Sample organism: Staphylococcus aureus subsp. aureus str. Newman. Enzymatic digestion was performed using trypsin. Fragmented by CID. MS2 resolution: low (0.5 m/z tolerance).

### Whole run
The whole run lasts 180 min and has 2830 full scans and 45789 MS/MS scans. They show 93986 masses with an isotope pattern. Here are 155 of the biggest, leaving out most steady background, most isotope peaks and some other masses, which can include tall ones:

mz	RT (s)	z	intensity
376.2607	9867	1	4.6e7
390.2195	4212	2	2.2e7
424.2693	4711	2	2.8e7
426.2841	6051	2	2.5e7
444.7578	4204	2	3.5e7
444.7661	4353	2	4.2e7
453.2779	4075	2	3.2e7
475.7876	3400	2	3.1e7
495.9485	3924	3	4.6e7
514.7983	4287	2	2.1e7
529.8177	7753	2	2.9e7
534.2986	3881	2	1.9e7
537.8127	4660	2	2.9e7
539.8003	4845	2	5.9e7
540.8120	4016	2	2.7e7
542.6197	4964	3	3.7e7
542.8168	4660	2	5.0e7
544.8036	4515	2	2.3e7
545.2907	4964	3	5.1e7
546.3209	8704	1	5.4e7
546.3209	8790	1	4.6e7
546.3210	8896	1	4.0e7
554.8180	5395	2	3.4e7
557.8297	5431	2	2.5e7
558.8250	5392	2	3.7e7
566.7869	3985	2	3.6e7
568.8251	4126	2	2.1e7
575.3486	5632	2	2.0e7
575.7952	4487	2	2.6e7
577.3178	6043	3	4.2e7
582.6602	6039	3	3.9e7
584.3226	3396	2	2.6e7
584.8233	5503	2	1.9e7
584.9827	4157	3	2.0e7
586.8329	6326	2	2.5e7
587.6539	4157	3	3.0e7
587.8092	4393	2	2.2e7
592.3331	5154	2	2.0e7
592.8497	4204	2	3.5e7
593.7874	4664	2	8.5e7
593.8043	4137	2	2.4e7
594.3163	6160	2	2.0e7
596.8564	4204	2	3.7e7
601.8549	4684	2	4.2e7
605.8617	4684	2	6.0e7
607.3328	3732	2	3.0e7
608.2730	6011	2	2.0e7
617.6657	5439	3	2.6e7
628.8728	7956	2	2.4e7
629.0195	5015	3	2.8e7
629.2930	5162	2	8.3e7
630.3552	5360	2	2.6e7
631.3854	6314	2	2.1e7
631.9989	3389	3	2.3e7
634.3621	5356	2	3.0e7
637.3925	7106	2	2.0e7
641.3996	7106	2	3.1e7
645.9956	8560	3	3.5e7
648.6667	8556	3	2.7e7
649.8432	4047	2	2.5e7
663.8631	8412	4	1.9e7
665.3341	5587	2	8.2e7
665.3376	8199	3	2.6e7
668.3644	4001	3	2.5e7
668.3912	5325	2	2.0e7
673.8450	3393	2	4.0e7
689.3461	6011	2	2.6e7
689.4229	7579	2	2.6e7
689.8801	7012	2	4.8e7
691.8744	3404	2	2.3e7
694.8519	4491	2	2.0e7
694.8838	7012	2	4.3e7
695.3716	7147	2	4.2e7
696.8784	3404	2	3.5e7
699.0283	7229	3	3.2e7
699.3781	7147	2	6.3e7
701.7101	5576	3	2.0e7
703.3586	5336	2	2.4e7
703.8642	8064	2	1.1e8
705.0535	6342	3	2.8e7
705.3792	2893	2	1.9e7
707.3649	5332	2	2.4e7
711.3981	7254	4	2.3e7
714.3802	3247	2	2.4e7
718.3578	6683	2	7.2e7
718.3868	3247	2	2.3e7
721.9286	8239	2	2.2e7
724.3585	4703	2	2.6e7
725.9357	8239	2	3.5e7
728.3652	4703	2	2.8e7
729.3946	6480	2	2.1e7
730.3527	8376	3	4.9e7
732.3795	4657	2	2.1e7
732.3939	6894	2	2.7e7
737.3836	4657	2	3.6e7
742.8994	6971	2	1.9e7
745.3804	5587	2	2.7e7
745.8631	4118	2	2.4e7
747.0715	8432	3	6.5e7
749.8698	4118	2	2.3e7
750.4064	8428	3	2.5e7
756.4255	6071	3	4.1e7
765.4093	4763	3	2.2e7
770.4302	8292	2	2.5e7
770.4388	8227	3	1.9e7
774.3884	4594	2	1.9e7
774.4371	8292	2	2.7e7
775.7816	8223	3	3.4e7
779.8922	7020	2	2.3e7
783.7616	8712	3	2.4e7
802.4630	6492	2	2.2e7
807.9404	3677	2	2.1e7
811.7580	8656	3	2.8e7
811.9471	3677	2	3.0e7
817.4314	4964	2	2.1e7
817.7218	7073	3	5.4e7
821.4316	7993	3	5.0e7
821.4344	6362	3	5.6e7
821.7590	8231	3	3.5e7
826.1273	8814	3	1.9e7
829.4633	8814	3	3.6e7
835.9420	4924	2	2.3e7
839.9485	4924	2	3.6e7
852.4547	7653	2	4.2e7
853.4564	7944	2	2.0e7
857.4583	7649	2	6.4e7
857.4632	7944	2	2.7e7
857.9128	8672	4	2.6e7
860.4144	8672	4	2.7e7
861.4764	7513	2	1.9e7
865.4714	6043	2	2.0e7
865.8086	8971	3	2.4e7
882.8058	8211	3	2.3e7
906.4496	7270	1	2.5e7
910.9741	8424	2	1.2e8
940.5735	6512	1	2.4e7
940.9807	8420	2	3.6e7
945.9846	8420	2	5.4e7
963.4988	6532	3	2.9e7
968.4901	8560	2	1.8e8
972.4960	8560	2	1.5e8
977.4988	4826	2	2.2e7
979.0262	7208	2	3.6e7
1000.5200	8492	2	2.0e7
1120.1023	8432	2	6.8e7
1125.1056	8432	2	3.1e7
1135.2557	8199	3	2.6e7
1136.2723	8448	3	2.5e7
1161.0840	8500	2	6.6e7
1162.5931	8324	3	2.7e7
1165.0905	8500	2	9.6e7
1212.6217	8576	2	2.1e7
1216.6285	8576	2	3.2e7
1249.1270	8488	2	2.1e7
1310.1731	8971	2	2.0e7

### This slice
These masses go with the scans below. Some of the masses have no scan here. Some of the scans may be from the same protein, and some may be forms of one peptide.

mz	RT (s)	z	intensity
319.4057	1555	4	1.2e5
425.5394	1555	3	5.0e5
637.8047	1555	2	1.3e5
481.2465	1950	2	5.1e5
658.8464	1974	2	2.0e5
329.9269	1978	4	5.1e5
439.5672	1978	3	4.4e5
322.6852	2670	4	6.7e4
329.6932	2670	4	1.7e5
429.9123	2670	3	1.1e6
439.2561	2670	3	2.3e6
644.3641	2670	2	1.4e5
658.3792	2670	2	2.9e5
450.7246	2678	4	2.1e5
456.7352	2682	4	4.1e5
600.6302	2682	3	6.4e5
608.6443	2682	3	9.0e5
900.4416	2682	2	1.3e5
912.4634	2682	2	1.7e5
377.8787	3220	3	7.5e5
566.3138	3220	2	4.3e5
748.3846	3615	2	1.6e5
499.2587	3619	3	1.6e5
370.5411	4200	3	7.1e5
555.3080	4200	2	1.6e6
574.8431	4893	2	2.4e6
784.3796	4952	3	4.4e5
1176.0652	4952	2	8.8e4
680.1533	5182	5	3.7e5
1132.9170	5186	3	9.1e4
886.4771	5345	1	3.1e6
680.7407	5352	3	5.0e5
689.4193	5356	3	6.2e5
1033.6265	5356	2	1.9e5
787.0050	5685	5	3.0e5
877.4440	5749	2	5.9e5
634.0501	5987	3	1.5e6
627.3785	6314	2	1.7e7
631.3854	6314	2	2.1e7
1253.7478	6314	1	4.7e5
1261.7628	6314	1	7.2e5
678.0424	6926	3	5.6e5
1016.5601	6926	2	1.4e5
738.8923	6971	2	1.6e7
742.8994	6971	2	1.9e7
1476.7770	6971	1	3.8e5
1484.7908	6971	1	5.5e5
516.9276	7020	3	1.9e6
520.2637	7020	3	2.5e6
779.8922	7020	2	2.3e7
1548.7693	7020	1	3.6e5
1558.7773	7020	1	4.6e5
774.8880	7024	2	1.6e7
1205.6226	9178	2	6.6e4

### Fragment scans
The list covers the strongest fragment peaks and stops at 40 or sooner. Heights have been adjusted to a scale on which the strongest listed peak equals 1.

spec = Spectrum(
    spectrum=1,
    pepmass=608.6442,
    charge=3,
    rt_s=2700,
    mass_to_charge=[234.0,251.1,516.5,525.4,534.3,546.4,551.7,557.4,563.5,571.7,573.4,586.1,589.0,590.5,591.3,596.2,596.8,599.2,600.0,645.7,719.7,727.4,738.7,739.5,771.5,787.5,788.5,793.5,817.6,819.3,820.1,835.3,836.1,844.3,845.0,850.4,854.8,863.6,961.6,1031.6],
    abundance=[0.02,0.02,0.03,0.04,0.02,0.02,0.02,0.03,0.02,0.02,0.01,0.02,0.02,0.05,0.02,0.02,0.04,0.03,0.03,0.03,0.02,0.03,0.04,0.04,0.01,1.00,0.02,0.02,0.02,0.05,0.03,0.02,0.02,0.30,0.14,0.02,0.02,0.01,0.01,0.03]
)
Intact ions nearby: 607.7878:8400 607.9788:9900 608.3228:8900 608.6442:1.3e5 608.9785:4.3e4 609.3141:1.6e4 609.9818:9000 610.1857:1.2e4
Fragment assignments: 727.4 (y6), 1031.6 (y9), 787.5 (y14^2+), 525.4 (y14^3+), 844.3 (y15^2+), 563.5 (y15^3+), 251.1 (b2)
First choice: K(+8)NPGEVC(cam)PAK(+8)WEEGAK(+8) - confident

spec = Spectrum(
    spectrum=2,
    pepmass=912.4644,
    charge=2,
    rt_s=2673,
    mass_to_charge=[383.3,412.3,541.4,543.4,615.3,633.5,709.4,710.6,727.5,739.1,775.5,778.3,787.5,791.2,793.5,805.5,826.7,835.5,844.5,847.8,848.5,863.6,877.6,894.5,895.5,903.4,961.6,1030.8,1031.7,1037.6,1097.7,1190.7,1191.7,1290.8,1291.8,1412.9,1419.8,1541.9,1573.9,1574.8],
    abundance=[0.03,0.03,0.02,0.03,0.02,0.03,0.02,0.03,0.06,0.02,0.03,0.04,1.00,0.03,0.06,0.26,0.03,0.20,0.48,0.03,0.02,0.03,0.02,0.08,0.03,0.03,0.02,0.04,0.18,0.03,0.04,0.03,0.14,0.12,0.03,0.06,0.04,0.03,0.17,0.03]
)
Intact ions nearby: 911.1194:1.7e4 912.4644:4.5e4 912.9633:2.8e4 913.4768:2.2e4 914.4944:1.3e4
Same neutral mass as scan 1, in a different charge state and at about the same time. The peaks in common include that scan's y6, y9, y14^2+ and y15^2+.
Fragment assignments: 412.3 (y4), 541.4 (y5), 727.5 (y6), 863.6 (y7), 1031.7 (y9), 1191.7 (y10), 1290.8 (y11), 1419.8 (y12), 739.1 (y13^2+), 1573.9 (y14), 787.5 (y14^2+), 844.5 (y15^2+), 633.5 (b6), 793.5 (b7), 961.6 (b9), 1097.7 (b10), 1412.9 (b12), 1541.9 (b13), 709.4 (y6-H2O), 775.5 (b7-H2O), 835.5 (b15^2+ or y15-H2O^2+), 1291.8 (y11 M+1), 1574.8 (y14 M+1)
First choice: K(+8)NPGEVC(cam)PAK(+8)WEEGAK(+8) - confident

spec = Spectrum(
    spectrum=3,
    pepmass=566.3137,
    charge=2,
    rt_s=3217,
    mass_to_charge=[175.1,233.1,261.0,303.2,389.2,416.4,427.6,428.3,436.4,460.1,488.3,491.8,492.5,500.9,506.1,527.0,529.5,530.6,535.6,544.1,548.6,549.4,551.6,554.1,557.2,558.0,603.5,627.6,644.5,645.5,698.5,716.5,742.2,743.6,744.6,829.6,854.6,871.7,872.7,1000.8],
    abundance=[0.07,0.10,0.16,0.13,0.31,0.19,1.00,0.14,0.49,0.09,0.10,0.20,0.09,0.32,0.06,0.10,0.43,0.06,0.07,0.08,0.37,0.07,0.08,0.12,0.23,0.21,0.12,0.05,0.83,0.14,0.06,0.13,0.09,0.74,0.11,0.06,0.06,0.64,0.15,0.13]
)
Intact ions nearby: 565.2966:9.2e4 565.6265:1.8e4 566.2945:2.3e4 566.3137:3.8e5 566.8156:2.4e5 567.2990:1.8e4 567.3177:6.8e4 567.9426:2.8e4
Fragment assignments: 175.1 (y1), 303.2 (y2), 416.4 (y3), 529.5 (y4), 644.5 (y5), 743.6 (y6), 871.7 (y7), 436.4 (y7^2+), 1000.8 (y8), 500.9 (y8^2+), 389.2 (b3), 488.3 (b4), 603.5 (b5), 716.5 (b6), 829.6 (b7), 627.6 (y5-NH3), 854.6 (y7-NH3), 698.5 (b6-H2O), 233.1 (a2), 530.6 (y4 M+1), 645.5 (y5 M+1), 744.6 (y6 M+1), 872.7 (y7 M+1)
First choice: MEQVDLIKR - confident

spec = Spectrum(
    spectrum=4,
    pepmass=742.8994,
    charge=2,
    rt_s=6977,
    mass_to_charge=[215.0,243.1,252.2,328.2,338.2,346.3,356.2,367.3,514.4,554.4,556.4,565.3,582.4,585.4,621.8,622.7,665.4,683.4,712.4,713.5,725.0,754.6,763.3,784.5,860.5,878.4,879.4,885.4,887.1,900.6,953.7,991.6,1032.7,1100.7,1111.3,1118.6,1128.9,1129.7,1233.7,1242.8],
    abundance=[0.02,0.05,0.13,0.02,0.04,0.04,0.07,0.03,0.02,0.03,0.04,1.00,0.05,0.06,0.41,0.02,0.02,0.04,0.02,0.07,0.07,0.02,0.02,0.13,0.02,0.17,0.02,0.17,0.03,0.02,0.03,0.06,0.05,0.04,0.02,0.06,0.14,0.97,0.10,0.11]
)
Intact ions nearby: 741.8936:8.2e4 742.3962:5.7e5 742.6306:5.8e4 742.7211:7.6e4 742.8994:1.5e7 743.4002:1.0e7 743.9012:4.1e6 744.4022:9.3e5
Fragment assignments: 252.2 (y2), 367.3 (y3), 514.4 (y4), 585.4 (y5), 713.5 (y6), 784.5 (y7), 885.4 (y8), 1032.7 (y9), 1129.7 (y10), 565.3 (y10^2+), 1242.8 (y11), 621.8 (y11^2+), 243.1 (b2), 356.2 (b3), 900.6 (b8), 1118.6 (b10), 1233.7 (b11), 338.2 (b3-H2O), 582.4 (b5-H2O), 683.4 (b6-H2O), 754.6 (b7-H2O), 953.7 (b9-H2O), 1100.7 (b10-H2O), 328.2 (a3)
First choice: EILPFTAQAFDPK(+8) - confident

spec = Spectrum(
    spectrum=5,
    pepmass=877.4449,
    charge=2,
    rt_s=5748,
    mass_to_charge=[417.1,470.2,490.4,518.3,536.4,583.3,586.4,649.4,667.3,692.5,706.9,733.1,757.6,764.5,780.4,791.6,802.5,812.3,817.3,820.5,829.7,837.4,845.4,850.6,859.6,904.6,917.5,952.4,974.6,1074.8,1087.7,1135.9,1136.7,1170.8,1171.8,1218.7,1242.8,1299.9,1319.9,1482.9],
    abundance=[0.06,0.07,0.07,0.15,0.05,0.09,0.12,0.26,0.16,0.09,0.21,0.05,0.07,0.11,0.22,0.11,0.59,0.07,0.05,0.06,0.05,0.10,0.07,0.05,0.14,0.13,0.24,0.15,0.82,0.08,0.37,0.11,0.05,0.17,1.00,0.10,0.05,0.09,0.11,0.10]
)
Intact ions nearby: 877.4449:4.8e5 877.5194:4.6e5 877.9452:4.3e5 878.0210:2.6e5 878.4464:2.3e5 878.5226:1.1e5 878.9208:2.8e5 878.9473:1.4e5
Fragment assignments: 490.4 (y4), 802.5 (y7), 917.5 (y8), 974.6 (y9), 1087.7 (y10), 1218.7 (y11), 1319.9 (y12), 1482.9 (y13), 536.4 (b4), 667.3 (b5), 780.4 (b6), 837.4 (b7), 952.4 (b8), 733.1 (y13-H2O^2+), 417.1 (b3-H2O), 518.3 (b4-H2O), 649.4 (b5-H2O), 820.5 (b7-NH3)
First choice: (cam)-ITYTMIGDPSQTITR - likely

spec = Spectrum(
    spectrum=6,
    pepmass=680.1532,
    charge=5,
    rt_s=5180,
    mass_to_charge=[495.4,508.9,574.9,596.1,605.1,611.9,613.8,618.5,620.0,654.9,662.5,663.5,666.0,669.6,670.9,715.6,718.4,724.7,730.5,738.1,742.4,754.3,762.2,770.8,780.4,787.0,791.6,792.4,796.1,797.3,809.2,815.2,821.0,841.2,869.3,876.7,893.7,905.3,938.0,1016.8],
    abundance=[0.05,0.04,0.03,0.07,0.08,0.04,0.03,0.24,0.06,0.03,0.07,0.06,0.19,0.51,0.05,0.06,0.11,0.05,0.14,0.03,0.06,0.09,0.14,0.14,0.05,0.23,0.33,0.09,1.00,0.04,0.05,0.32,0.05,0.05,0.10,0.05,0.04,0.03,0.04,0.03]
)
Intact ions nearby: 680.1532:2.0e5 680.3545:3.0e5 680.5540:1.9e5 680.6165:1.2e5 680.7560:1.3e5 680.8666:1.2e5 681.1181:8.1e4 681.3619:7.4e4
Fragment assignments: 618.5 (y10^2+), 718.4 (y12^2+), 762.2 (y13^2+), 841.2 (y15^2+), 876.7 (y16^2+), 730.5 (y20^3+), 754.3 (y21^3+), 792.4 (y22^3+), 938.0 (b18^2+)
First choice: SETIR(+10)PELSNASDK(+8)VASASSLSQDEVK(+8)ELNR(+10) - probable

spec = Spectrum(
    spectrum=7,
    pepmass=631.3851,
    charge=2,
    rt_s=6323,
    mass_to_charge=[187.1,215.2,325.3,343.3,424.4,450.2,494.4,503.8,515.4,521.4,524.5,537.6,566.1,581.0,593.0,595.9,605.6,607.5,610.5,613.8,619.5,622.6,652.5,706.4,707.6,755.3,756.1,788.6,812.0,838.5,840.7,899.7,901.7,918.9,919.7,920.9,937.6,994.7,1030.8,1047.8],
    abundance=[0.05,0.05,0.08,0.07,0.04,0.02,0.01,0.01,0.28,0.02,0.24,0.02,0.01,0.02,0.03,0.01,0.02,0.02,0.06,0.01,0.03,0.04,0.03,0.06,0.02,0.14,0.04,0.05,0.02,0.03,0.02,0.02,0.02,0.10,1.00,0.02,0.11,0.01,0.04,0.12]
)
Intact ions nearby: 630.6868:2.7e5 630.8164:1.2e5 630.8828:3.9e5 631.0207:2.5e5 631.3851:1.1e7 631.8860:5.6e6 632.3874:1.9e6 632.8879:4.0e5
Fragment assignments: 424.4 (y4), 652.5 (y6), 919.7 (y9), 1047.8 (y10), 524.5 (y10^2+), 215.2 (b2), 343.3 (b3), 610.5 (b6), 838.5 (b8), 937.6 (b9), 994.7 (b10), 1030.8 (y10-NH3), 515.4 (y10-H2O^2+), 187.1 (a2), 622.6 (precursor-H2O^2+), 920.9 (y9 M+1)
First choice: TLQPGLDLVGK(+8)I - confident

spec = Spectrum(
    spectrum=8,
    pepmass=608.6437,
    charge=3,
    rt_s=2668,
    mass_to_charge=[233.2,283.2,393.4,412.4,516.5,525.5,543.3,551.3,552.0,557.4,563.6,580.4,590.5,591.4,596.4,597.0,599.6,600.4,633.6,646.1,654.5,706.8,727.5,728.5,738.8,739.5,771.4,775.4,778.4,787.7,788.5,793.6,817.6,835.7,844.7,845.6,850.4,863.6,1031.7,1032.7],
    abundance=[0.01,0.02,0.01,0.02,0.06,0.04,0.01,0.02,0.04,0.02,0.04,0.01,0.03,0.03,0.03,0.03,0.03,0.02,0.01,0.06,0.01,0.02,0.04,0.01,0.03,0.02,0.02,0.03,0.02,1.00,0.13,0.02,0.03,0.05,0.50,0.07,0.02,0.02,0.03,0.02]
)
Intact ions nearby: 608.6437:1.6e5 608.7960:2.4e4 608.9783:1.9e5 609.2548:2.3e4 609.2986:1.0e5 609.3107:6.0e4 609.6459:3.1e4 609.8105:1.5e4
Same precursor as scan 1. Recurring here: that scan's y6, y9, y14^2+, y14^3+, y15^2+ and y15^3+.
Fragment assignments: 727.5 (y6), 1031.7 (y9), 596.4 (y10^2+), 646.1 (y11^2+), 787.7 (y14^2+), 525.5 (y14^3+), 844.7 (y15^2+), 563.6 (y15^3+), 775.4 (b7-H2O), 728.5 (y6 M+1), 1032.7 (y9 M+1)
First choice: K(+8)NPGEVC(cam)PAK(+8)WEEGAK(+8) - confident

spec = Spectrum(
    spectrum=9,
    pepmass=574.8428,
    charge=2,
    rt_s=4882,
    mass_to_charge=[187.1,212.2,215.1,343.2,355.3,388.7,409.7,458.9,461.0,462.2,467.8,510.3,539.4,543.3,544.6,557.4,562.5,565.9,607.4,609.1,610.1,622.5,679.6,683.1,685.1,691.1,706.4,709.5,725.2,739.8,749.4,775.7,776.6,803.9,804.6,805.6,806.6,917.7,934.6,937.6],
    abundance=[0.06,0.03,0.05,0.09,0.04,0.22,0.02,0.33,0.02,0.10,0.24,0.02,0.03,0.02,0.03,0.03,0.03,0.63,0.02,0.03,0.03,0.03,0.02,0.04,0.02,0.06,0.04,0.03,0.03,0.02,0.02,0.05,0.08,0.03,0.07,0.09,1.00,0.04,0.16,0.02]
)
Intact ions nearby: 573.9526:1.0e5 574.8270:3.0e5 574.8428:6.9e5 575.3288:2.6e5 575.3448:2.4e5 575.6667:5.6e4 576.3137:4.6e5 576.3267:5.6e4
Relative to scan 7, this peptide measures about 113.08 Da lighter. Recurring here: scan 7's b2, b3 and b9. Moved by the same mass, divided by the ion's charge: scan 7's y6 to 539.4 (y5 here), y9 to 806.6 (y8 here), y10 to 934.6 (y9 here), y10^2+ to 467.8 (y9^2+ here).
Fragment assignments: 212.2 (y2), 539.4 (y5), 709.5 (y7), 355.3 (y7^2+), 806.6 (y8), 934.6 (y9), 467.8 (y9^2+), 215.1 (b2), 343.2 (b3), 937.6 (b9), 917.7 (y9-NH3), 458.9 (y9-H2O^2+), 565.9 (precursor-H2O^2+)
First choice: TLQPGLDLVGK(+8) - confident

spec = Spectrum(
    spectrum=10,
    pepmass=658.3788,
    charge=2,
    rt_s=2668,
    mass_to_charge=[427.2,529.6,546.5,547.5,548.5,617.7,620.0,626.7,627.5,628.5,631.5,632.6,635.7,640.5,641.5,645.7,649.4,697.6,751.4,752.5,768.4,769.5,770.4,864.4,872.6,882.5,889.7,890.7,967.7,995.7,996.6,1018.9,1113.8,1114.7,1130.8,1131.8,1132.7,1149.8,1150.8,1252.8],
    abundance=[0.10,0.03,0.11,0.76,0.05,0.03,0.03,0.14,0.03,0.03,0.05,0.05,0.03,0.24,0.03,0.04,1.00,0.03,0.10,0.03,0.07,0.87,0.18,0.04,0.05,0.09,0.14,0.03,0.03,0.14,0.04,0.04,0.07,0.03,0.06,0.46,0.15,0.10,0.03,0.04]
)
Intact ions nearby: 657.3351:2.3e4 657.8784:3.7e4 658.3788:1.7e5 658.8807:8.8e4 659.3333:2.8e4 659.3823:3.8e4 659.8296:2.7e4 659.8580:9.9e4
Fragment assignments: 547.5 (y4), 889.7 (y7), 1018.9 (y8), 1149.8 (y9), 427.2 (b3), 769.5 (b6), 882.5 (b7), 995.7 (b8), 1131.8 (b9), 872.6 (y7-NH3), 751.4 (b6-H2O), 1113.8 (b9-H2O), 649.4 (precursor-H2O^2+), 548.5 (y4 M+1), 770.4 (b6 M+1), 890.7 (y7 M+1), 996.6 (b8 M+1), 1150.8 (y9 M+1)
First choice: R(+10)MEQVDLIK(+8)R(+10) - confident

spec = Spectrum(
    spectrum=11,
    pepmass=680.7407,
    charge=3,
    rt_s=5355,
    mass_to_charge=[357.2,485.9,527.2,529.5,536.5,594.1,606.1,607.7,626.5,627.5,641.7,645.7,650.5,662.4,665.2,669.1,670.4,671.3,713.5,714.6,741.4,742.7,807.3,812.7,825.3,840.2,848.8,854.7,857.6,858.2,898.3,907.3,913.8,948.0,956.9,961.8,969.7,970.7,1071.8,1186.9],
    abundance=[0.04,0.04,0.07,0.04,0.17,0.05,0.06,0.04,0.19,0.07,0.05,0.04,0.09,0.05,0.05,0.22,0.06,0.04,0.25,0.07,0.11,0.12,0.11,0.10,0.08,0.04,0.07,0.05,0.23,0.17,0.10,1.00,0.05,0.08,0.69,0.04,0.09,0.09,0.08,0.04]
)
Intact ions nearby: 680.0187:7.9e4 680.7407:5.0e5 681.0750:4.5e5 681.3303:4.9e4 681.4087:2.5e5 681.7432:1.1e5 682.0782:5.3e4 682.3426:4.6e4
Fragment assignments: 529.5 (y4), 626.5 (y5), 713.5 (y6), 812.7 (y7), 913.8 (y8), 970.7 (y9), 1071.8 (y10), 1186.9 (y11), 594.1 (y11^2+), 650.5 (y12^2+), 742.7 (y14^2+), 807.3 (y15^2+), 857.6 (y16^2+), 907.3 (y17^2+), 956.9 (y18^2+), 670.4 (b6), 741.4 (b7), 854.7 (b8), 969.7 (b9), 641.7 (y12-H2O^2+), 898.3 (y17-H2O^2+), 627.5 (y5 M+1), 714.6 (y6 M+1)
First choice: KVVTELALDTGTVSPLLKR - confident

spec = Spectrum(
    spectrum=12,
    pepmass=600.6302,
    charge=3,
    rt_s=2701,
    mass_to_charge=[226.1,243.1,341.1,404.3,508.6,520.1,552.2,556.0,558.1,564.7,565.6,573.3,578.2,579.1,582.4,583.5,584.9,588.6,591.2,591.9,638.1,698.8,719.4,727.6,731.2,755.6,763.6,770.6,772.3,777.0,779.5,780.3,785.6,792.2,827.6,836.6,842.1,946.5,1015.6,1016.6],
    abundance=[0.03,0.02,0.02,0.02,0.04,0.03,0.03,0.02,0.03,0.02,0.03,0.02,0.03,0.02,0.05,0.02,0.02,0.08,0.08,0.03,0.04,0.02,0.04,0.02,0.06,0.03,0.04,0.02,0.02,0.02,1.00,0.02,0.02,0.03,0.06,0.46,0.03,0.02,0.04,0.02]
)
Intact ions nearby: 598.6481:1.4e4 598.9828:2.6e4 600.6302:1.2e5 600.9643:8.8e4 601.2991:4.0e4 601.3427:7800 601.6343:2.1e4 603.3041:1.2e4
Fragment assignments: 719.4 (y6), 1015.6 (y9), 588.6 (y10^2+), 638.1 (y11^2+), 731.2 (y13^2+), 779.5 (y14^2+), 836.6 (y15^2+), 698.8 (b12^2+), 763.6 (b13^2+), 792.2 (b14^2+), 226.1 (b2-NH3), 1016.6 (y9 M+1)
First choice: KNPGEVC(cam)PAKWEEGAK - confident

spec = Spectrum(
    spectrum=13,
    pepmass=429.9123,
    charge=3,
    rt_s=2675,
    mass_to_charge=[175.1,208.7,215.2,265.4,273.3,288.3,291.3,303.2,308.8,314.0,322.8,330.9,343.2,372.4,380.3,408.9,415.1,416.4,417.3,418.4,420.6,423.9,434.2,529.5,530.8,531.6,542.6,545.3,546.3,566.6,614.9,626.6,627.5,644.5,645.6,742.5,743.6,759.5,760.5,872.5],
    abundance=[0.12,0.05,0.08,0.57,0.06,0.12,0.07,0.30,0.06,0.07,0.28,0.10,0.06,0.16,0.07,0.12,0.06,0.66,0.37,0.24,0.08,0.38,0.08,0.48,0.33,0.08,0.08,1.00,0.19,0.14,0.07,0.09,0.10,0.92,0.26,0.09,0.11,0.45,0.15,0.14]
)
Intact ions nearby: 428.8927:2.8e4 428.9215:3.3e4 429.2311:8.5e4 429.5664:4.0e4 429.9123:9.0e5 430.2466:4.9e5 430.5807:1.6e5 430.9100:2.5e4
Relative to scan 3, this peptide measures about 156.10 Da heavier. Recurring here: scan 3's y1, y2, y3, y4, y5 and y6. Moved by the same mass: scan 3's b3 to 545.3 (b4 here), b5 to 759.5 (b6 here), b6 to 872.5 (b7 here).
Fragment assignments: 175.1 (y1), 303.2 (y2), 416.4 (y3), 208.7 (y3^2+), 529.5 (y4), 265.4 (y4^2+), 644.5 (y5), 743.6 (y6), 372.4 (y6^2+), 291.3 (y7^3+), 566.6 (y9^2+), 288.3 (b2), 545.3 (b4), 273.3 (b4^2+), 759.5 (b6), 380.3 (b6^2+), 872.5 (b7), 322.8 (y5^2+ or b5^2+), 423.9 (precursor-H2O^3+), 546.3 (b4 M+1), 645.6 (y5 M+1), 760.5 (b6 M+1)
First choice: RMEQVDLIKR - confident

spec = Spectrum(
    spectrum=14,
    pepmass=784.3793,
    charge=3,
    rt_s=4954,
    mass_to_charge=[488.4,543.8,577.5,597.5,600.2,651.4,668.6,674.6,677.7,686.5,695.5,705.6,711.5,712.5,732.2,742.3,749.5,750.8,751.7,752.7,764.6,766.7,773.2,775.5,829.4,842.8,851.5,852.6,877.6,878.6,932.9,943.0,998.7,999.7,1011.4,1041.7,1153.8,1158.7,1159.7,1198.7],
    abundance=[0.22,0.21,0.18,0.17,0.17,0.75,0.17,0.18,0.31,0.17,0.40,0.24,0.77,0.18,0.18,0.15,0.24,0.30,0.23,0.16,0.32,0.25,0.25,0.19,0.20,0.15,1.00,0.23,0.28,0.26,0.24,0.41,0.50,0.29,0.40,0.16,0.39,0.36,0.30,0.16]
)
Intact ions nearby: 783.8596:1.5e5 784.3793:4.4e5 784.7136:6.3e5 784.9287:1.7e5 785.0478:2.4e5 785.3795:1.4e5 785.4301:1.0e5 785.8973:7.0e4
Fragment assignments: 488.4 (y4), 651.4 (y5), 764.6 (y6), 851.5 (y7), 998.7 (y8), 1158.7 (y9), 829.4 (y13^2+), 943.0 (y15^2+), 1011.4 (y16^2+), 674.6 (y16^3+), 695.5 (b6), 597.5 (b10^2+), 677.7 (b11^2+), 750.8 (b12^2+), 932.9 (b15^2+), 668.6 (b11-H2O^2+ or y16-H2O^3+), 852.6 (y7 M+1), 999.7 (y8 M+1), 1159.7 (y9 M+1)
First choice: SDQHNLKEQLC(cam)FSLYNAQR - confident

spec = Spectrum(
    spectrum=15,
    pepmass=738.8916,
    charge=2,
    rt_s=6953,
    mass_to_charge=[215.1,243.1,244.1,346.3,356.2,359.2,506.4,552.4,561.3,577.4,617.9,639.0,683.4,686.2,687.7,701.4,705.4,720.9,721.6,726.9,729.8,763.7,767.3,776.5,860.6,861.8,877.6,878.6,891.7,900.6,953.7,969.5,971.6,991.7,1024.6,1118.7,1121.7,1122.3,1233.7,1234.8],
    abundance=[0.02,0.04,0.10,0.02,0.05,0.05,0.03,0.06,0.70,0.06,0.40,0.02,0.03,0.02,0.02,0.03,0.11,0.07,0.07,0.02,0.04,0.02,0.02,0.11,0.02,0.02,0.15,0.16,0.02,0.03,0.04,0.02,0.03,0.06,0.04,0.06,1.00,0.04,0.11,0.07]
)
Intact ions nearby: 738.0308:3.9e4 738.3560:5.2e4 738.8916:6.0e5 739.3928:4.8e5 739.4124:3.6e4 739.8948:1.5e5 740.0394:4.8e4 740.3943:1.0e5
Relative to scan 4, this peptide measures about 8.02 Da lighter. Recurring here: that scan's b2, b3, b8, b10 and b11. Shifted by that mass: scan 4's y2 to 244.1, y3 to 359.2, y4 to 506.4, y5 to 577.4, y6 to 705.4.
Fragment assignments: 244.1 (y2), 359.2 (y3), 506.4 (y4), 577.4 (y5), 705.4 (y6), 776.5 (y7), 877.6 (y8), 1024.6 (y9), 1121.7 (y10), 561.3 (y10^2+), 617.9 (y11^2+), 243.1 (b2), 356.2 (b3), 701.4 (b6), 900.6 (b8), 971.6 (b9), 1118.7 (b10), 1233.7 (b11), 552.4 (y10-H2O^2+), 683.4 (b6-H2O), 953.7 (b9-H2O), 215.1 (a2)
First choice: EILPFTAQAFDPK - confident

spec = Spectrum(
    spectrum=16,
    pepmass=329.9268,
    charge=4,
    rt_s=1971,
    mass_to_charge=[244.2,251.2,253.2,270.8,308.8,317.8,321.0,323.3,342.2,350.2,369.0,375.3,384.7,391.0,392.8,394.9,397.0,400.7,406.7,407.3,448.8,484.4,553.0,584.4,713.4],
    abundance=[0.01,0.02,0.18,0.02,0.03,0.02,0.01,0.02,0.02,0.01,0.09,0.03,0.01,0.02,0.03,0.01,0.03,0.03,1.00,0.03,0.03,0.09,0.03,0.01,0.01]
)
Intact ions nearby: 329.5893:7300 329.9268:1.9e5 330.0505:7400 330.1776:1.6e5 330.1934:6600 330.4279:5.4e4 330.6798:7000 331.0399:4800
Fragment assignments: 253.2 (y4^2+), 375.3 (y6^2+), 484.4 (y8^2+), 553.0 (y9^2+), 369.0 (y9^3+), 342.2 (b6^2+), 308.8 (y5-H2O^2+), 406.7 (b7^2+ or y10^3+)
First choice: VIHAFDETKEK - confident

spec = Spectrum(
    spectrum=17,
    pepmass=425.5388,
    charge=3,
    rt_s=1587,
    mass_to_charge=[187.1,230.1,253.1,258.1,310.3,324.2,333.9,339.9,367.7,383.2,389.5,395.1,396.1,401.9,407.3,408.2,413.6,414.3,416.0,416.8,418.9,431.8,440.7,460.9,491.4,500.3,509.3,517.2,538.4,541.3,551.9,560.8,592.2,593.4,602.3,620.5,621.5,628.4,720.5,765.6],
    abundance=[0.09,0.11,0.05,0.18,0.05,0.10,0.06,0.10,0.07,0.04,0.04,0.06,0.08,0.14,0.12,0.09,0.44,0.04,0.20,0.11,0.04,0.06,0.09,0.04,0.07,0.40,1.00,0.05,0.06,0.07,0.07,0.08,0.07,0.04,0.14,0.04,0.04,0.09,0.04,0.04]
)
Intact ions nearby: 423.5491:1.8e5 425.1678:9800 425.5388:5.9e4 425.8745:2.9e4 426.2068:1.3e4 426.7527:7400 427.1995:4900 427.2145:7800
Fragment assignments: 541.3 (y5), 628.4 (y6), 765.6 (y7), 383.2 (y7^2+), 440.7 (y8^2+), 509.3 (y9^2+), 602.3 (y10^2+), 401.9 (y10^3+), 258.1 (b2), 395.1 (b3), 324.2 (b5^2+), 367.7 (b6^2+), 460.9 (b8^2+), 517.2 (b9^2+), 560.8 (b10^2+), 500.3 (y9-H2O^2+), 230.1 (a2)
First choice: AWHDHSDAISK(+8) - confident

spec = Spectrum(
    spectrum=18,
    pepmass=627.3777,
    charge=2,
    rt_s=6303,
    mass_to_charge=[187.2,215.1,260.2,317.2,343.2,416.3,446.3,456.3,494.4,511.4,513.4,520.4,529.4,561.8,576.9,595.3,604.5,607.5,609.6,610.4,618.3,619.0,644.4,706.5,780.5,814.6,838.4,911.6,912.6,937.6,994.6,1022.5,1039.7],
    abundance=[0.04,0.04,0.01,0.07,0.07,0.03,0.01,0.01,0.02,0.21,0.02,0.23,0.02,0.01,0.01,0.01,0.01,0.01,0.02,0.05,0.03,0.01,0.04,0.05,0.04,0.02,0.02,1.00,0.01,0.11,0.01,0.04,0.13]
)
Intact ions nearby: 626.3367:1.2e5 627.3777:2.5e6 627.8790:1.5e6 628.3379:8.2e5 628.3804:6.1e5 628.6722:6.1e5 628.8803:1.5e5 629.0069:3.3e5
Relative to scan 7, the neutral mass is about 8.01 Da lighter. Recurring here: that scan's b2, b3, b6, b8, b9 and b10. Moved by the same mass, divided by the ion's charge: scan 7's y4 to 416.3, y6 to 644.4, y9 to 911.6, y10 to 1039.7, y10^2+ to 520.4.
Fragment assignments: 260.2 (y2), 317.2 (y3), 416.3 (y4), 529.4 (y5), 644.4 (y6), 911.6 (y9), 1039.7 (y10), 520.4 (y10^2+), 215.1 (b2), 343.2 (b3), 610.4 (b6), 838.4 (b8), 937.6 (b9), 994.6 (b10), 511.4 (y5-H2O), 1022.5 (y10-NH3), 187.2 (a2), 618.3 (precursor-H2O^2+), 912.6 (y9 M+1)
First choice: TLQPGLDLVGKI - confident

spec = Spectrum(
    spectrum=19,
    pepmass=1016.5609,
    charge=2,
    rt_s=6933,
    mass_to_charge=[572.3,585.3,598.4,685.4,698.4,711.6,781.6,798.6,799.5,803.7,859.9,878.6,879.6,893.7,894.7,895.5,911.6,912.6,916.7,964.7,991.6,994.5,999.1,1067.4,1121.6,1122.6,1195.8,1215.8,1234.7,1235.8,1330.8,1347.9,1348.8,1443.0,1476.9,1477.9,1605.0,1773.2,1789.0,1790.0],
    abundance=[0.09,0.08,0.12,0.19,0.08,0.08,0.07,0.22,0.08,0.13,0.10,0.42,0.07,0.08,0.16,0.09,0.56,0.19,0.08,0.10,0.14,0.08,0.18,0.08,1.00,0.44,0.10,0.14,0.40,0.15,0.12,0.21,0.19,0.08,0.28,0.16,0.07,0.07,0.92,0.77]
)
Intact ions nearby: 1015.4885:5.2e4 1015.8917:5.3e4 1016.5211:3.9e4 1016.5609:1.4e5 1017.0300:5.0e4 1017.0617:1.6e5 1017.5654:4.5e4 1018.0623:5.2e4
Against scan 15, this peptide measures about 555.34 Da heavier. Recurring here: scan 15's y10. Shifted by that mass: that scan's b2 to 798.6 (b7 here), b3 to 911.6 (b8 here), b11 to 1789.0 (b16 here).
Fragment assignments: 1121.6 (y10), 1234.7 (y11), 1347.9 (y12), 1476.9 (y13), 1605.0 (y14), 859.9 (y15^2+), 916.7 (y16^2+), 685.4 (b6), 798.6 (b7), 911.6 (b8), 1789.0 (b16), 1330.8 (y12-NH3), 781.6 (b7-NH3), 893.7 (b8-H2O), 894.7 (b8-NH3), 991.6 (b9-NH3), 799.5 (b7 M+1), 895.5 (b8-NH3 M+1), 912.6 (b8 M+1), 1122.6 (y10 M+1), 1235.8 (y11 M+1), 1348.8 (y12 M+1), 1477.9 (y13 M+1), 1790.0 (b16 M+1)
First choice: SLINKEILPFTAQAFDPK - probable

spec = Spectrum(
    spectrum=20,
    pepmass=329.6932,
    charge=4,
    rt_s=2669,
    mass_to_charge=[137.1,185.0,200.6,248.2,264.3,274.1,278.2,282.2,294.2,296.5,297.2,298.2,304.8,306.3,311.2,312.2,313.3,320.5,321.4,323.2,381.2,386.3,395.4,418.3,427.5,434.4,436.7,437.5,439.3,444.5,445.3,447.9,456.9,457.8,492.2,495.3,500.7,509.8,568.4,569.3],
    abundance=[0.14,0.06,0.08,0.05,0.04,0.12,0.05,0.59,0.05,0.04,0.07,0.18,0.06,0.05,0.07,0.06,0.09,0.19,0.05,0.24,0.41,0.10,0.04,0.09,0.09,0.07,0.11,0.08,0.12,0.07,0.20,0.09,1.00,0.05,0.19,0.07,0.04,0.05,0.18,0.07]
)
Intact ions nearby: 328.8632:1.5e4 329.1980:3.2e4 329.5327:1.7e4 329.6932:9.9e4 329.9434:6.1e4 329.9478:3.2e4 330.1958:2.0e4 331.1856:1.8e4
Fragment assignments: 185.0 (y1), 434.4 (y3), 274.1 (y4^2+), 381.2 (y6^2+), 445.3 (y7^2+), 509.8 (y8^2+), 298.2 (b2)
First choice: R(+10)MEQVDLIK(+8)R(+10) - confident

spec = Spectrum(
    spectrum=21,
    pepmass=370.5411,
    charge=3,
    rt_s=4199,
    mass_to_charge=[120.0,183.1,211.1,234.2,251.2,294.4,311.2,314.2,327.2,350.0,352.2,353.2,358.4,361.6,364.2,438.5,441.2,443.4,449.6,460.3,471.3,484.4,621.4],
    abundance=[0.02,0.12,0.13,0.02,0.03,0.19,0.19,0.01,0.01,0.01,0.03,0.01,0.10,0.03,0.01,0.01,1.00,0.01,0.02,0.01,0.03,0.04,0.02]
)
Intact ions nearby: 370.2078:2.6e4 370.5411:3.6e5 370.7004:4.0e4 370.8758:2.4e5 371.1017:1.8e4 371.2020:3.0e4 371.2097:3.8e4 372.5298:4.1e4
Fragment assignments: 484.4 (y4), 311.2 (y5^2+), 441.2 (y7^2+), 294.4 (y7^3+), 211.1 (b2-H2O), 358.4 (b3-H2O), 471.3 (b4-H2O), 120.0 (immonium F)
First choice: EVFIHLTDK(+8) - likely

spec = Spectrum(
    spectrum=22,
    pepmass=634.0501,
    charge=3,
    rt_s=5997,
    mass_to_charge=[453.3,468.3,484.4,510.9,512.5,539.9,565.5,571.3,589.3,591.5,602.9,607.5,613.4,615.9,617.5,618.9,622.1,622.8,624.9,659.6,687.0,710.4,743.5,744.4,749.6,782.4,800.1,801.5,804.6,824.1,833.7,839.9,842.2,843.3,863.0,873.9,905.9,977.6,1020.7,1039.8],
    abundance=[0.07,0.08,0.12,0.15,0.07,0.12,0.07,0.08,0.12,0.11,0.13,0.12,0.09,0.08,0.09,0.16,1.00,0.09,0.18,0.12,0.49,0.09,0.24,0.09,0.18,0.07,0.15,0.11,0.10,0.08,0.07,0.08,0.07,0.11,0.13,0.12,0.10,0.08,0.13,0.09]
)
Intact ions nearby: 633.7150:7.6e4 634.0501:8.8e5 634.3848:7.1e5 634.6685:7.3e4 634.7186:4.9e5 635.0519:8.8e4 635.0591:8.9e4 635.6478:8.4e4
Fragment assignments: 749.6 (b7), 977.6 (b9), 539.9 (b10^2+), 618.9 (b12^2+), 453.3 (y9-H2O^2+), 824.1 (y16-H2O^2+), 659.6 (b13-H2O^2+ or y13-H2O^2+)
First choice: K(+8)VVTELALDTGTVSPLLK(+8) - possible

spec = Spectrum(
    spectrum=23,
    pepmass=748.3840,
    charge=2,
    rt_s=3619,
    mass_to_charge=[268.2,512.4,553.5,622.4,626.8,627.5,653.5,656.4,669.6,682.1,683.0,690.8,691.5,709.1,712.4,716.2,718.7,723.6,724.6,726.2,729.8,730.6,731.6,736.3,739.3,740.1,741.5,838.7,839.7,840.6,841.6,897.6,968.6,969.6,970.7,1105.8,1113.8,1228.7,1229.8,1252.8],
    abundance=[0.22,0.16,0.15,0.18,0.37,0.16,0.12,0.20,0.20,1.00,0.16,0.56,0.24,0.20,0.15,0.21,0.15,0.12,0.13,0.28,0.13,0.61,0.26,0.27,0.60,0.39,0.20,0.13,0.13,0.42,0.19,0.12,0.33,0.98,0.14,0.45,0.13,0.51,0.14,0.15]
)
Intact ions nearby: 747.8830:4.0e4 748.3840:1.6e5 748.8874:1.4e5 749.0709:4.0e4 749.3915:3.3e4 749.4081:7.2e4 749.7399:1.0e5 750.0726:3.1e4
Fragment assignments: 268.2 (y2), 512.4 (y4), 741.5 (y6), 840.6 (y7), 969.6 (y8), 1105.8 (y9), 553.5 (y9^2+), 1252.8 (y10), 626.8 (y10^2+), 690.8 (y11^2+), 656.4 (b5), 1113.8 (b9), 1228.7 (b10), 622.4 (y5-H2O), 682.1 (y11-H2O^2+), 739.3 (precursor-H2O^2+), 841.6 (y7 M+1), 970.7 (y8 M+1), 1229.8 (b10 M+1)
First choice: DQFK(+8)EVTQEDLK(+8) - confident

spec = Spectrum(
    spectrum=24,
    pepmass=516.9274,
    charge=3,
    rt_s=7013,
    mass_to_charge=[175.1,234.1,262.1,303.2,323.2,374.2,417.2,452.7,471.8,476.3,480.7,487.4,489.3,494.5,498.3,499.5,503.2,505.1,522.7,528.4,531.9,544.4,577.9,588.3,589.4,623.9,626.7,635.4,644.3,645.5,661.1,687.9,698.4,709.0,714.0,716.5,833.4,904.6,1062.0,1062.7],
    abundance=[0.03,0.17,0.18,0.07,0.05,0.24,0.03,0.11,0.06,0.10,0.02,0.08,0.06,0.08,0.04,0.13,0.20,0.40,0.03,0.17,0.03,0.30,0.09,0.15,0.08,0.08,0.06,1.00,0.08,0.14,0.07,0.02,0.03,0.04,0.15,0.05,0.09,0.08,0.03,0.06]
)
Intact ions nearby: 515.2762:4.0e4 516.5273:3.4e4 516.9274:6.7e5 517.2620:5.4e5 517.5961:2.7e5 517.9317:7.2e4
Fragment assignments: 175.1 (y1), 303.2 (y2), 374.2 (y3), 487.4 (y4), 544.4 (y5), 645.5 (y6), 323.2 (y6^2+), 716.5 (y7), 480.7 (y9^2+), 644.3 (y12^2+), 262.1 (b2), 476.3 (b4), 833.4 (b7), 417.2 (b7^2+), 904.6 (b8), 452.7 (b8^2+), 503.2 (b9^2+), 531.9 (b10^2+), 588.3 (b11^2+), 623.9 (b12^2+), 687.9 (b13^2+), 698.4 (y7-H2O), 471.8 (y9-H2O^2+), 528.4 (y10-H2O^2+), 577.9 (y11-H2O^2+), 635.4 (y12-H2O^2+), 709.0 (y13-H2O^2+), 494.5 (b9-H2O^2+), 522.7 (b10-H2O^2+), 234.1 (a2)
First choice: NFDVLDEATGLAQR - confident

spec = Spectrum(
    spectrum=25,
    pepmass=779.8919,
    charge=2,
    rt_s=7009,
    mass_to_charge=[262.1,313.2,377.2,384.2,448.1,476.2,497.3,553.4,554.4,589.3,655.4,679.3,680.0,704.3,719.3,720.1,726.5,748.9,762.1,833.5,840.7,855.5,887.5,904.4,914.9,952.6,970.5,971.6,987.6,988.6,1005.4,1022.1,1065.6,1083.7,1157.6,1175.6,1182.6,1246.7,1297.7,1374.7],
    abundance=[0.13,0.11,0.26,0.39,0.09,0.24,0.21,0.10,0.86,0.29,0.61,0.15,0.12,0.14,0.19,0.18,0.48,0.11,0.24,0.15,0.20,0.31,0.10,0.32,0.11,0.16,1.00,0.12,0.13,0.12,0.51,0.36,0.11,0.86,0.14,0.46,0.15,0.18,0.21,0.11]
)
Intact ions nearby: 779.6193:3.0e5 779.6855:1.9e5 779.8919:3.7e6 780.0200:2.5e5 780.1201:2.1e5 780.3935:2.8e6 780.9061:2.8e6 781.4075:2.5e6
Compared with scan 24, the neutral mass is about 10.01 Da heavier. Recurring here: scan 24's b2, b4, b7 and b8. Shifted by that mass: scan 24's y2 to 313.2, y3 to 384.2, y4 to 497.3, y5 to 554.4, y6 to 655.4.
Fragment assignments: 313.2 (y2), 384.2 (y3), 497.3 (y4), 554.4 (y5), 655.4 (y6), 726.5 (y7), 855.5 (y8), 970.5 (y9), 1083.7 (y10), 1182.6 (y11), 1297.7 (y12), 262.1 (b2), 377.2 (b3), 476.2 (b4), 589.3 (b5), 704.3 (b6), 833.5 (b7), 904.4 (b8), 1005.4 (b9), 1175.6 (b11), 1246.7 (b12), 1374.7 (b13), 1065.6 (y10-H2O), 887.5 (b8-NH3), 1157.6 (b11-H2O), 971.6 (y9 M+1)
First choice: NFDVLDEATGLAQR(+10) - confident

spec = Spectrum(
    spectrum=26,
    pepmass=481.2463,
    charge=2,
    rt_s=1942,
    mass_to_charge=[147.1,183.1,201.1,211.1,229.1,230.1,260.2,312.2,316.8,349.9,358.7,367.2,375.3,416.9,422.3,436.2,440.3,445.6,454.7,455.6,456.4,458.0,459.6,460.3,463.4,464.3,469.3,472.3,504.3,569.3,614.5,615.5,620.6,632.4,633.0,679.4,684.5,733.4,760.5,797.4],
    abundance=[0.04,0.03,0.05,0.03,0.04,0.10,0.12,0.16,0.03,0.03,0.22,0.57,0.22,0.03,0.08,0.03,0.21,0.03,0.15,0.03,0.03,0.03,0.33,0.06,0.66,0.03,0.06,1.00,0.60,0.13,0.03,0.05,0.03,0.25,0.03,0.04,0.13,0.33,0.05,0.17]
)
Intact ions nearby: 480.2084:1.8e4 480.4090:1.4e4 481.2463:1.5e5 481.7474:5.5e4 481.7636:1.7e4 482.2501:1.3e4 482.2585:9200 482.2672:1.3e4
Fragment assignments: 147.1 (y1), 260.2 (y2), 375.3 (y3), 504.3 (y4), 632.4 (y5), 316.8 (y5^2+), 733.4 (y6), 367.2 (y6^2+), 416.9 (y7^2+), 229.1 (b2), 211.1 (b2-H2O), 312.2 (b3-H2O), 440.3 (b4-H2O), 569.3 (b5-H2O), 684.5 (b6-H2O), 797.4 (b7-H2O), 472.3 (precursor-H2O^2+)
First choice: EVTQEDLK - confident

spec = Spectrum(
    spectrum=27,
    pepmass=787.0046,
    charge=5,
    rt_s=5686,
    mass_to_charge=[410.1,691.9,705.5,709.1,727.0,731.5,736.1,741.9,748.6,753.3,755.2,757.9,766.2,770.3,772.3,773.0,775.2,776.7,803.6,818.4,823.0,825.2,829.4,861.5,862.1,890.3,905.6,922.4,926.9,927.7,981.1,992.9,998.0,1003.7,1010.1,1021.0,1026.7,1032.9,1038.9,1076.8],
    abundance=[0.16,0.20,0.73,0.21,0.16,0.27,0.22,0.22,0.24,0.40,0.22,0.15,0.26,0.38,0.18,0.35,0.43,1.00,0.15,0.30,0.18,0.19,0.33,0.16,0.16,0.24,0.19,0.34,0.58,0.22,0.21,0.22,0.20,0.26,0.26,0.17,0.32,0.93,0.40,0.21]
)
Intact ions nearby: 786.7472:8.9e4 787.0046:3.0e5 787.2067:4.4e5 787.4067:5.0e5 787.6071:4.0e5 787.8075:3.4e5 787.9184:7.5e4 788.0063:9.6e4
Fragment assignments: 705.5 (y6), 818.4 (y7), 905.6 (y8), 861.5 (y17^2+), 1038.9 (b29^3+)
First choice: EVFIHLTDKSETIRPELSNASDKVASASSLSQDEVK - possible

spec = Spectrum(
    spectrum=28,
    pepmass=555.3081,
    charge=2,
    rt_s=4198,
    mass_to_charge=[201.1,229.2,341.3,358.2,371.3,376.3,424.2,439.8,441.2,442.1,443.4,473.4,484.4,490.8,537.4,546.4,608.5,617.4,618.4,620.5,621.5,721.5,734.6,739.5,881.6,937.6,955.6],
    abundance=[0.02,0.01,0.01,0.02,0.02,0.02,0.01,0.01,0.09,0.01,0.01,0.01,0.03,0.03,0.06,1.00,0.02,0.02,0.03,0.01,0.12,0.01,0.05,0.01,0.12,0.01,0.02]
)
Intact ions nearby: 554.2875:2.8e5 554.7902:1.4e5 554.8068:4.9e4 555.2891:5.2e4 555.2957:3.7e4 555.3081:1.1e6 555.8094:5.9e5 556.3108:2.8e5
Fragment assignments: 371.3 (y3), 484.4 (y4), 621.5 (y5), 734.6 (y6), 881.6 (y7), 441.2 (y7^2+), 490.8 (y8^2+), 229.2 (b2), 376.3 (b3), 739.5 (b6), 955.6 (b8), 358.2 (b3-H2O), 608.5 (b5-H2O), 721.5 (b6-H2O), 937.6 (b8-H2O), 201.1 (a2), 546.4 (precursor-H2O^2+)
First choice: EVFIHLTDK(+8) - confident

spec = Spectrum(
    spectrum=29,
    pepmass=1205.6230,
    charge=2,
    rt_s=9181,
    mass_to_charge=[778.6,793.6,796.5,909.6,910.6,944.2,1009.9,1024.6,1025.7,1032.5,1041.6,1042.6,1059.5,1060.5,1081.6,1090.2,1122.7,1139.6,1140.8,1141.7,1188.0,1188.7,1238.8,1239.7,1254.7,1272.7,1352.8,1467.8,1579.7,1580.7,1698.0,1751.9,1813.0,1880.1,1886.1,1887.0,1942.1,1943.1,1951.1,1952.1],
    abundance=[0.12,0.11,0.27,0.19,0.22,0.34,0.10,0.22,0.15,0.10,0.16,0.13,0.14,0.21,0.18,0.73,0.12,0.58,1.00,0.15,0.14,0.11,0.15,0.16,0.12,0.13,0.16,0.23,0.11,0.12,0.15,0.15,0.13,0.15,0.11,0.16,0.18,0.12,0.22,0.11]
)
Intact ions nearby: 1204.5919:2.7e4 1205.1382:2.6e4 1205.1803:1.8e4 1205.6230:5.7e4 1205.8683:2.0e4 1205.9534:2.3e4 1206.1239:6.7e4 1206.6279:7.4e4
Fragment assignments: 796.5 (y7), 909.6 (y8), 1024.6 (y9), 1139.6 (y10), 1238.8 (y11), 1059.5 (b10), 1122.7 (y10-NH3), 1041.6 (b10-H2O), 1025.7 (y9 M+1)
First choice: ISVGIEDTEDLVDDLK(+8)QALDTL - probable

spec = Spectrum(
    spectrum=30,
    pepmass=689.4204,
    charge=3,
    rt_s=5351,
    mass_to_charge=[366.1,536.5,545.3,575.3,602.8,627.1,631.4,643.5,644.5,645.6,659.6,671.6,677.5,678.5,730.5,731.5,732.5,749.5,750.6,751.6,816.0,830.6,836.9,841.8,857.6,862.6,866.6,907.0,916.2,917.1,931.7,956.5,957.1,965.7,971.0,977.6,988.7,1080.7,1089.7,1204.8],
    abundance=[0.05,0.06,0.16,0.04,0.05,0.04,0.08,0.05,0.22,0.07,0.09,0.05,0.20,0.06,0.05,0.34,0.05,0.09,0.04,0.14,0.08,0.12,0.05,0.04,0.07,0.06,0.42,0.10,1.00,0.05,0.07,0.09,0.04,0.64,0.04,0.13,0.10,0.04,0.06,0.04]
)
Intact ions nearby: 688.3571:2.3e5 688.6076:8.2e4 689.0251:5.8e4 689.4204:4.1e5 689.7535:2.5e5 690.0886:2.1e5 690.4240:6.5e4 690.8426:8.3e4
Fragment assignments: 644.5 (y5), 731.5 (y6), 830.6 (y7), 931.7 (y8), 988.7 (y9), 1089.7 (y10), 545.3 (y10^2+), 1204.8 (y11), 816.0 (y15^2+), 866.6 (y16^2+), 916.2 (y17^2+), 965.7 (y18^2+), 678.5 (b6), 749.5 (b7), 862.6 (b8), 977.6 (b9), 536.5 (y10-H2O^2+), 857.6 (y16-H2O^2+), 659.6 (y12^2+ or b13-H2O^2+), 751.6 (y14^2+ or b15-H2O^2+), 645.6 (y5 M+1), 750.6 (b7 M+1)
First choice: K(+8)VVTELALDTGTVSPLLK(+8)R(+10) - confident

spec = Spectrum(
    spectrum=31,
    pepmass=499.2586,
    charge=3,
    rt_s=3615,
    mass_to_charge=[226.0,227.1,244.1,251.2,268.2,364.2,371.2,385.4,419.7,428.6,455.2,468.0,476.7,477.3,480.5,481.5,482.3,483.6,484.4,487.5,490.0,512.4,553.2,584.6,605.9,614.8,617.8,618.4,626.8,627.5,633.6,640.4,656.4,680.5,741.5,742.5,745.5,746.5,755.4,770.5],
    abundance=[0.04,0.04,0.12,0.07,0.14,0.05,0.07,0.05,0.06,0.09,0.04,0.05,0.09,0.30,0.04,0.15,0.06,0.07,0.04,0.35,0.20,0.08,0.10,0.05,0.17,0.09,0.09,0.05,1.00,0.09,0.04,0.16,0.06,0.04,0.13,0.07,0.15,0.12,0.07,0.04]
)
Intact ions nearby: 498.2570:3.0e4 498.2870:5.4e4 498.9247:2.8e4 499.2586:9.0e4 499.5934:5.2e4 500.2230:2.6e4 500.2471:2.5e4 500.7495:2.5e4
Same neutral mass as scan 23, at another charge and at about the same time. Shared peaks include scan 23's b5, y2, y4, y6 and y10^2+.
Fragment assignments: 268.2 (y2), 512.4 (y4), 640.4 (y5), 741.5 (y6), 626.8 (y10^2+), 244.1 (b2), 656.4 (b5), 755.4 (b6), 428.6 (b7^2+), 614.8 (b10^2+), 605.9 (b10-H2O^2+), 742.5 (y6 M+1)
First choice: DQFK(+8)EVTQEDLK(+8) - confident

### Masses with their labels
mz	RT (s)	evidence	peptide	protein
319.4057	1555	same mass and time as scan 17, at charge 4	AWHDHSDAISK(+8)	ahpC
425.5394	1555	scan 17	AWHDHSDAISK(+8)	ahpC
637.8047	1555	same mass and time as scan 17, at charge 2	AWHDHSDAISK(+8)	ahpC
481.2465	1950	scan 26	EVTQEDLK	ahpC
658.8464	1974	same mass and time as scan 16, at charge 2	VIHAFDETKEK	mgrA
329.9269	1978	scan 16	VIHAFDETKEK	mgrA
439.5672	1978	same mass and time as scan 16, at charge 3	VIHAFDETKEK	mgrA
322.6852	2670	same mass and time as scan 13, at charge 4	RMEQVDLIKR	mgrA
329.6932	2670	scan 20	R(+10)MEQVDLIK(+8)R(+10)	mgrA
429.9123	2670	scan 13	RMEQVDLIKR	mgrA
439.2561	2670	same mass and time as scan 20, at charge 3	R(+10)MEQVDLIK(+8)R(+10)	mgrA
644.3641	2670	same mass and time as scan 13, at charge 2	RMEQVDLIKR	mgrA
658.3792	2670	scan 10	R(+10)MEQVDLIK(+8)R(+10)	mgrA
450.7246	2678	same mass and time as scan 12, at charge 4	KNPGEVC(cam)PAKWEEGAK	ahpC
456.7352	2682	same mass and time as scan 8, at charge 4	K(+8)NPGEVC(cam)PAK(+8)WEEGAK(+8)	ahpC
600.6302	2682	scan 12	KNPGEVC(cam)PAKWEEGAK	ahpC
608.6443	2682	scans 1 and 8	K(+8)NPGEVC(cam)PAK(+8)WEEGAK(+8)	ahpC
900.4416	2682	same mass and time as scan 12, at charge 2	KNPGEVC(cam)PAKWEEGAK	ahpC
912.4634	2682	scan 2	K(+8)NPGEVC(cam)PAK(+8)WEEGAK(+8)	ahpC
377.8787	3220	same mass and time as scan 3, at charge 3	MEQVDLIKR	mgrA
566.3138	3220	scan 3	MEQVDLIKR	mgrA
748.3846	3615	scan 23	DQFK(+8)EVTQEDLK(+8)	ahpC
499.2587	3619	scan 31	DQFK(+8)EVTQEDLK(+8)	ahpC
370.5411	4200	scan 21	EVFIHLTDK(+8) (uncertain)	mgrA, if the peptide is right
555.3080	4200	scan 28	EVFIHLTDK(+8)	mgrA
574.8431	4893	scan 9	TLQPGLDLVGK(+8)	ahpC
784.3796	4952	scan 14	SDQHNLKEQLC(cam)FSLYNAQR	mgrA
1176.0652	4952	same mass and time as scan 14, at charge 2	SDQHNLKEQLC(cam)FSLYNAQR	mgrA
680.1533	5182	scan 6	SETIR(+10)PELSNASDK(+8)VASASSLSQDEVK(+8)ELNR(+10)	mgrA
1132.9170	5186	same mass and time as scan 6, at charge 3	SETIR(+10)PELSNASDK(+8)VASASSLSQDEVK(+8)ELNR(+10)	mgrA
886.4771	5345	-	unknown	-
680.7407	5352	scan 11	KVVTELALDTGTVSPLLKR	mgrA
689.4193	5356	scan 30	K(+8)VVTELALDTGTVSPLLK(+8)R(+10)	mgrA
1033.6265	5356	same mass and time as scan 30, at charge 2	K(+8)VVTELALDTGTVSPLLK(+8)R(+10)	mgrA
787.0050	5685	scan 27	EVFIHLTDKSETIRPELSNASDKVASASSLSQDEVK (uncertain)	mgrA, if the peptide is right
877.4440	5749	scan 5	(cam)-ITYTMIGDPSQTITR (uncertain)	ahpC, if the peptide is right
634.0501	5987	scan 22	K(+8)VVTELALDTGTVSPLLK(+8) (only a guess)	mgrA, if the peptide is right
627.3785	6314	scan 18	TLQPGLDLVGKI	ahpC
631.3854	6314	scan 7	TLQPGLDLVGK(+8)I	ahpC
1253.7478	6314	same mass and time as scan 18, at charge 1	TLQPGLDLVGKI	ahpC
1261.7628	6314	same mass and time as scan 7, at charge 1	TLQPGLDLVGK(+8)I	ahpC
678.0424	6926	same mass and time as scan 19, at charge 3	SLINKEILPFTAQAFDPK	ahpC
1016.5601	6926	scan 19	SLINKEILPFTAQAFDPK	ahpC
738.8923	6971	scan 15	EILPFTAQAFDPK	ahpC
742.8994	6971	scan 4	EILPFTAQAFDPK(+8)	ahpC
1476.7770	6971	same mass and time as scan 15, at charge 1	EILPFTAQAFDPK	ahpC
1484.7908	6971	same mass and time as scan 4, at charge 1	EILPFTAQAFDPK(+8)	ahpC
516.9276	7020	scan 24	NFDVLDEATGLAQR	ahpC
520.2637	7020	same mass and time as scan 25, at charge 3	NFDVLDEATGLAQR(+10)	ahpC
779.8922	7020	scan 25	NFDVLDEATGLAQR(+10)	ahpC
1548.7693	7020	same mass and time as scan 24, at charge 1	NFDVLDEATGLAQR	ahpC
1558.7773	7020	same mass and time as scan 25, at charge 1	NFDVLDEATGLAQR(+10)	ahpC
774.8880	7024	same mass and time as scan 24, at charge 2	NFDVLDEATGLAQR	ahpC
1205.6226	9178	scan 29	ISVGIEDTEDLVDDLK(+8)QALDTL	metB

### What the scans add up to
- Scans 1, 2, 4, 7, 8, 9, 12, 15, 17, 18, 19, 23, 24, 25, 26 and 31: 9 peptides of Alkyl hydroperoxide reductase C (ahpC, P0A0B5). These scans cover residues 2-19, 21-32, 83-93, 109-122 and 162-189 of its 189 residues. Scan 5 may belong here too.
- Scans 3, 6, 10, 11, 13, 14, 16, 20, 28 and 30: 7 peptides of HTH-type transcriptional regulator MgrA (mgrA, P0C1S0). These scans cover residues 2-20, 57-84, 93-132 and 137-147 of its 147 residues. Scans 21, 22 and 27 may belong here too.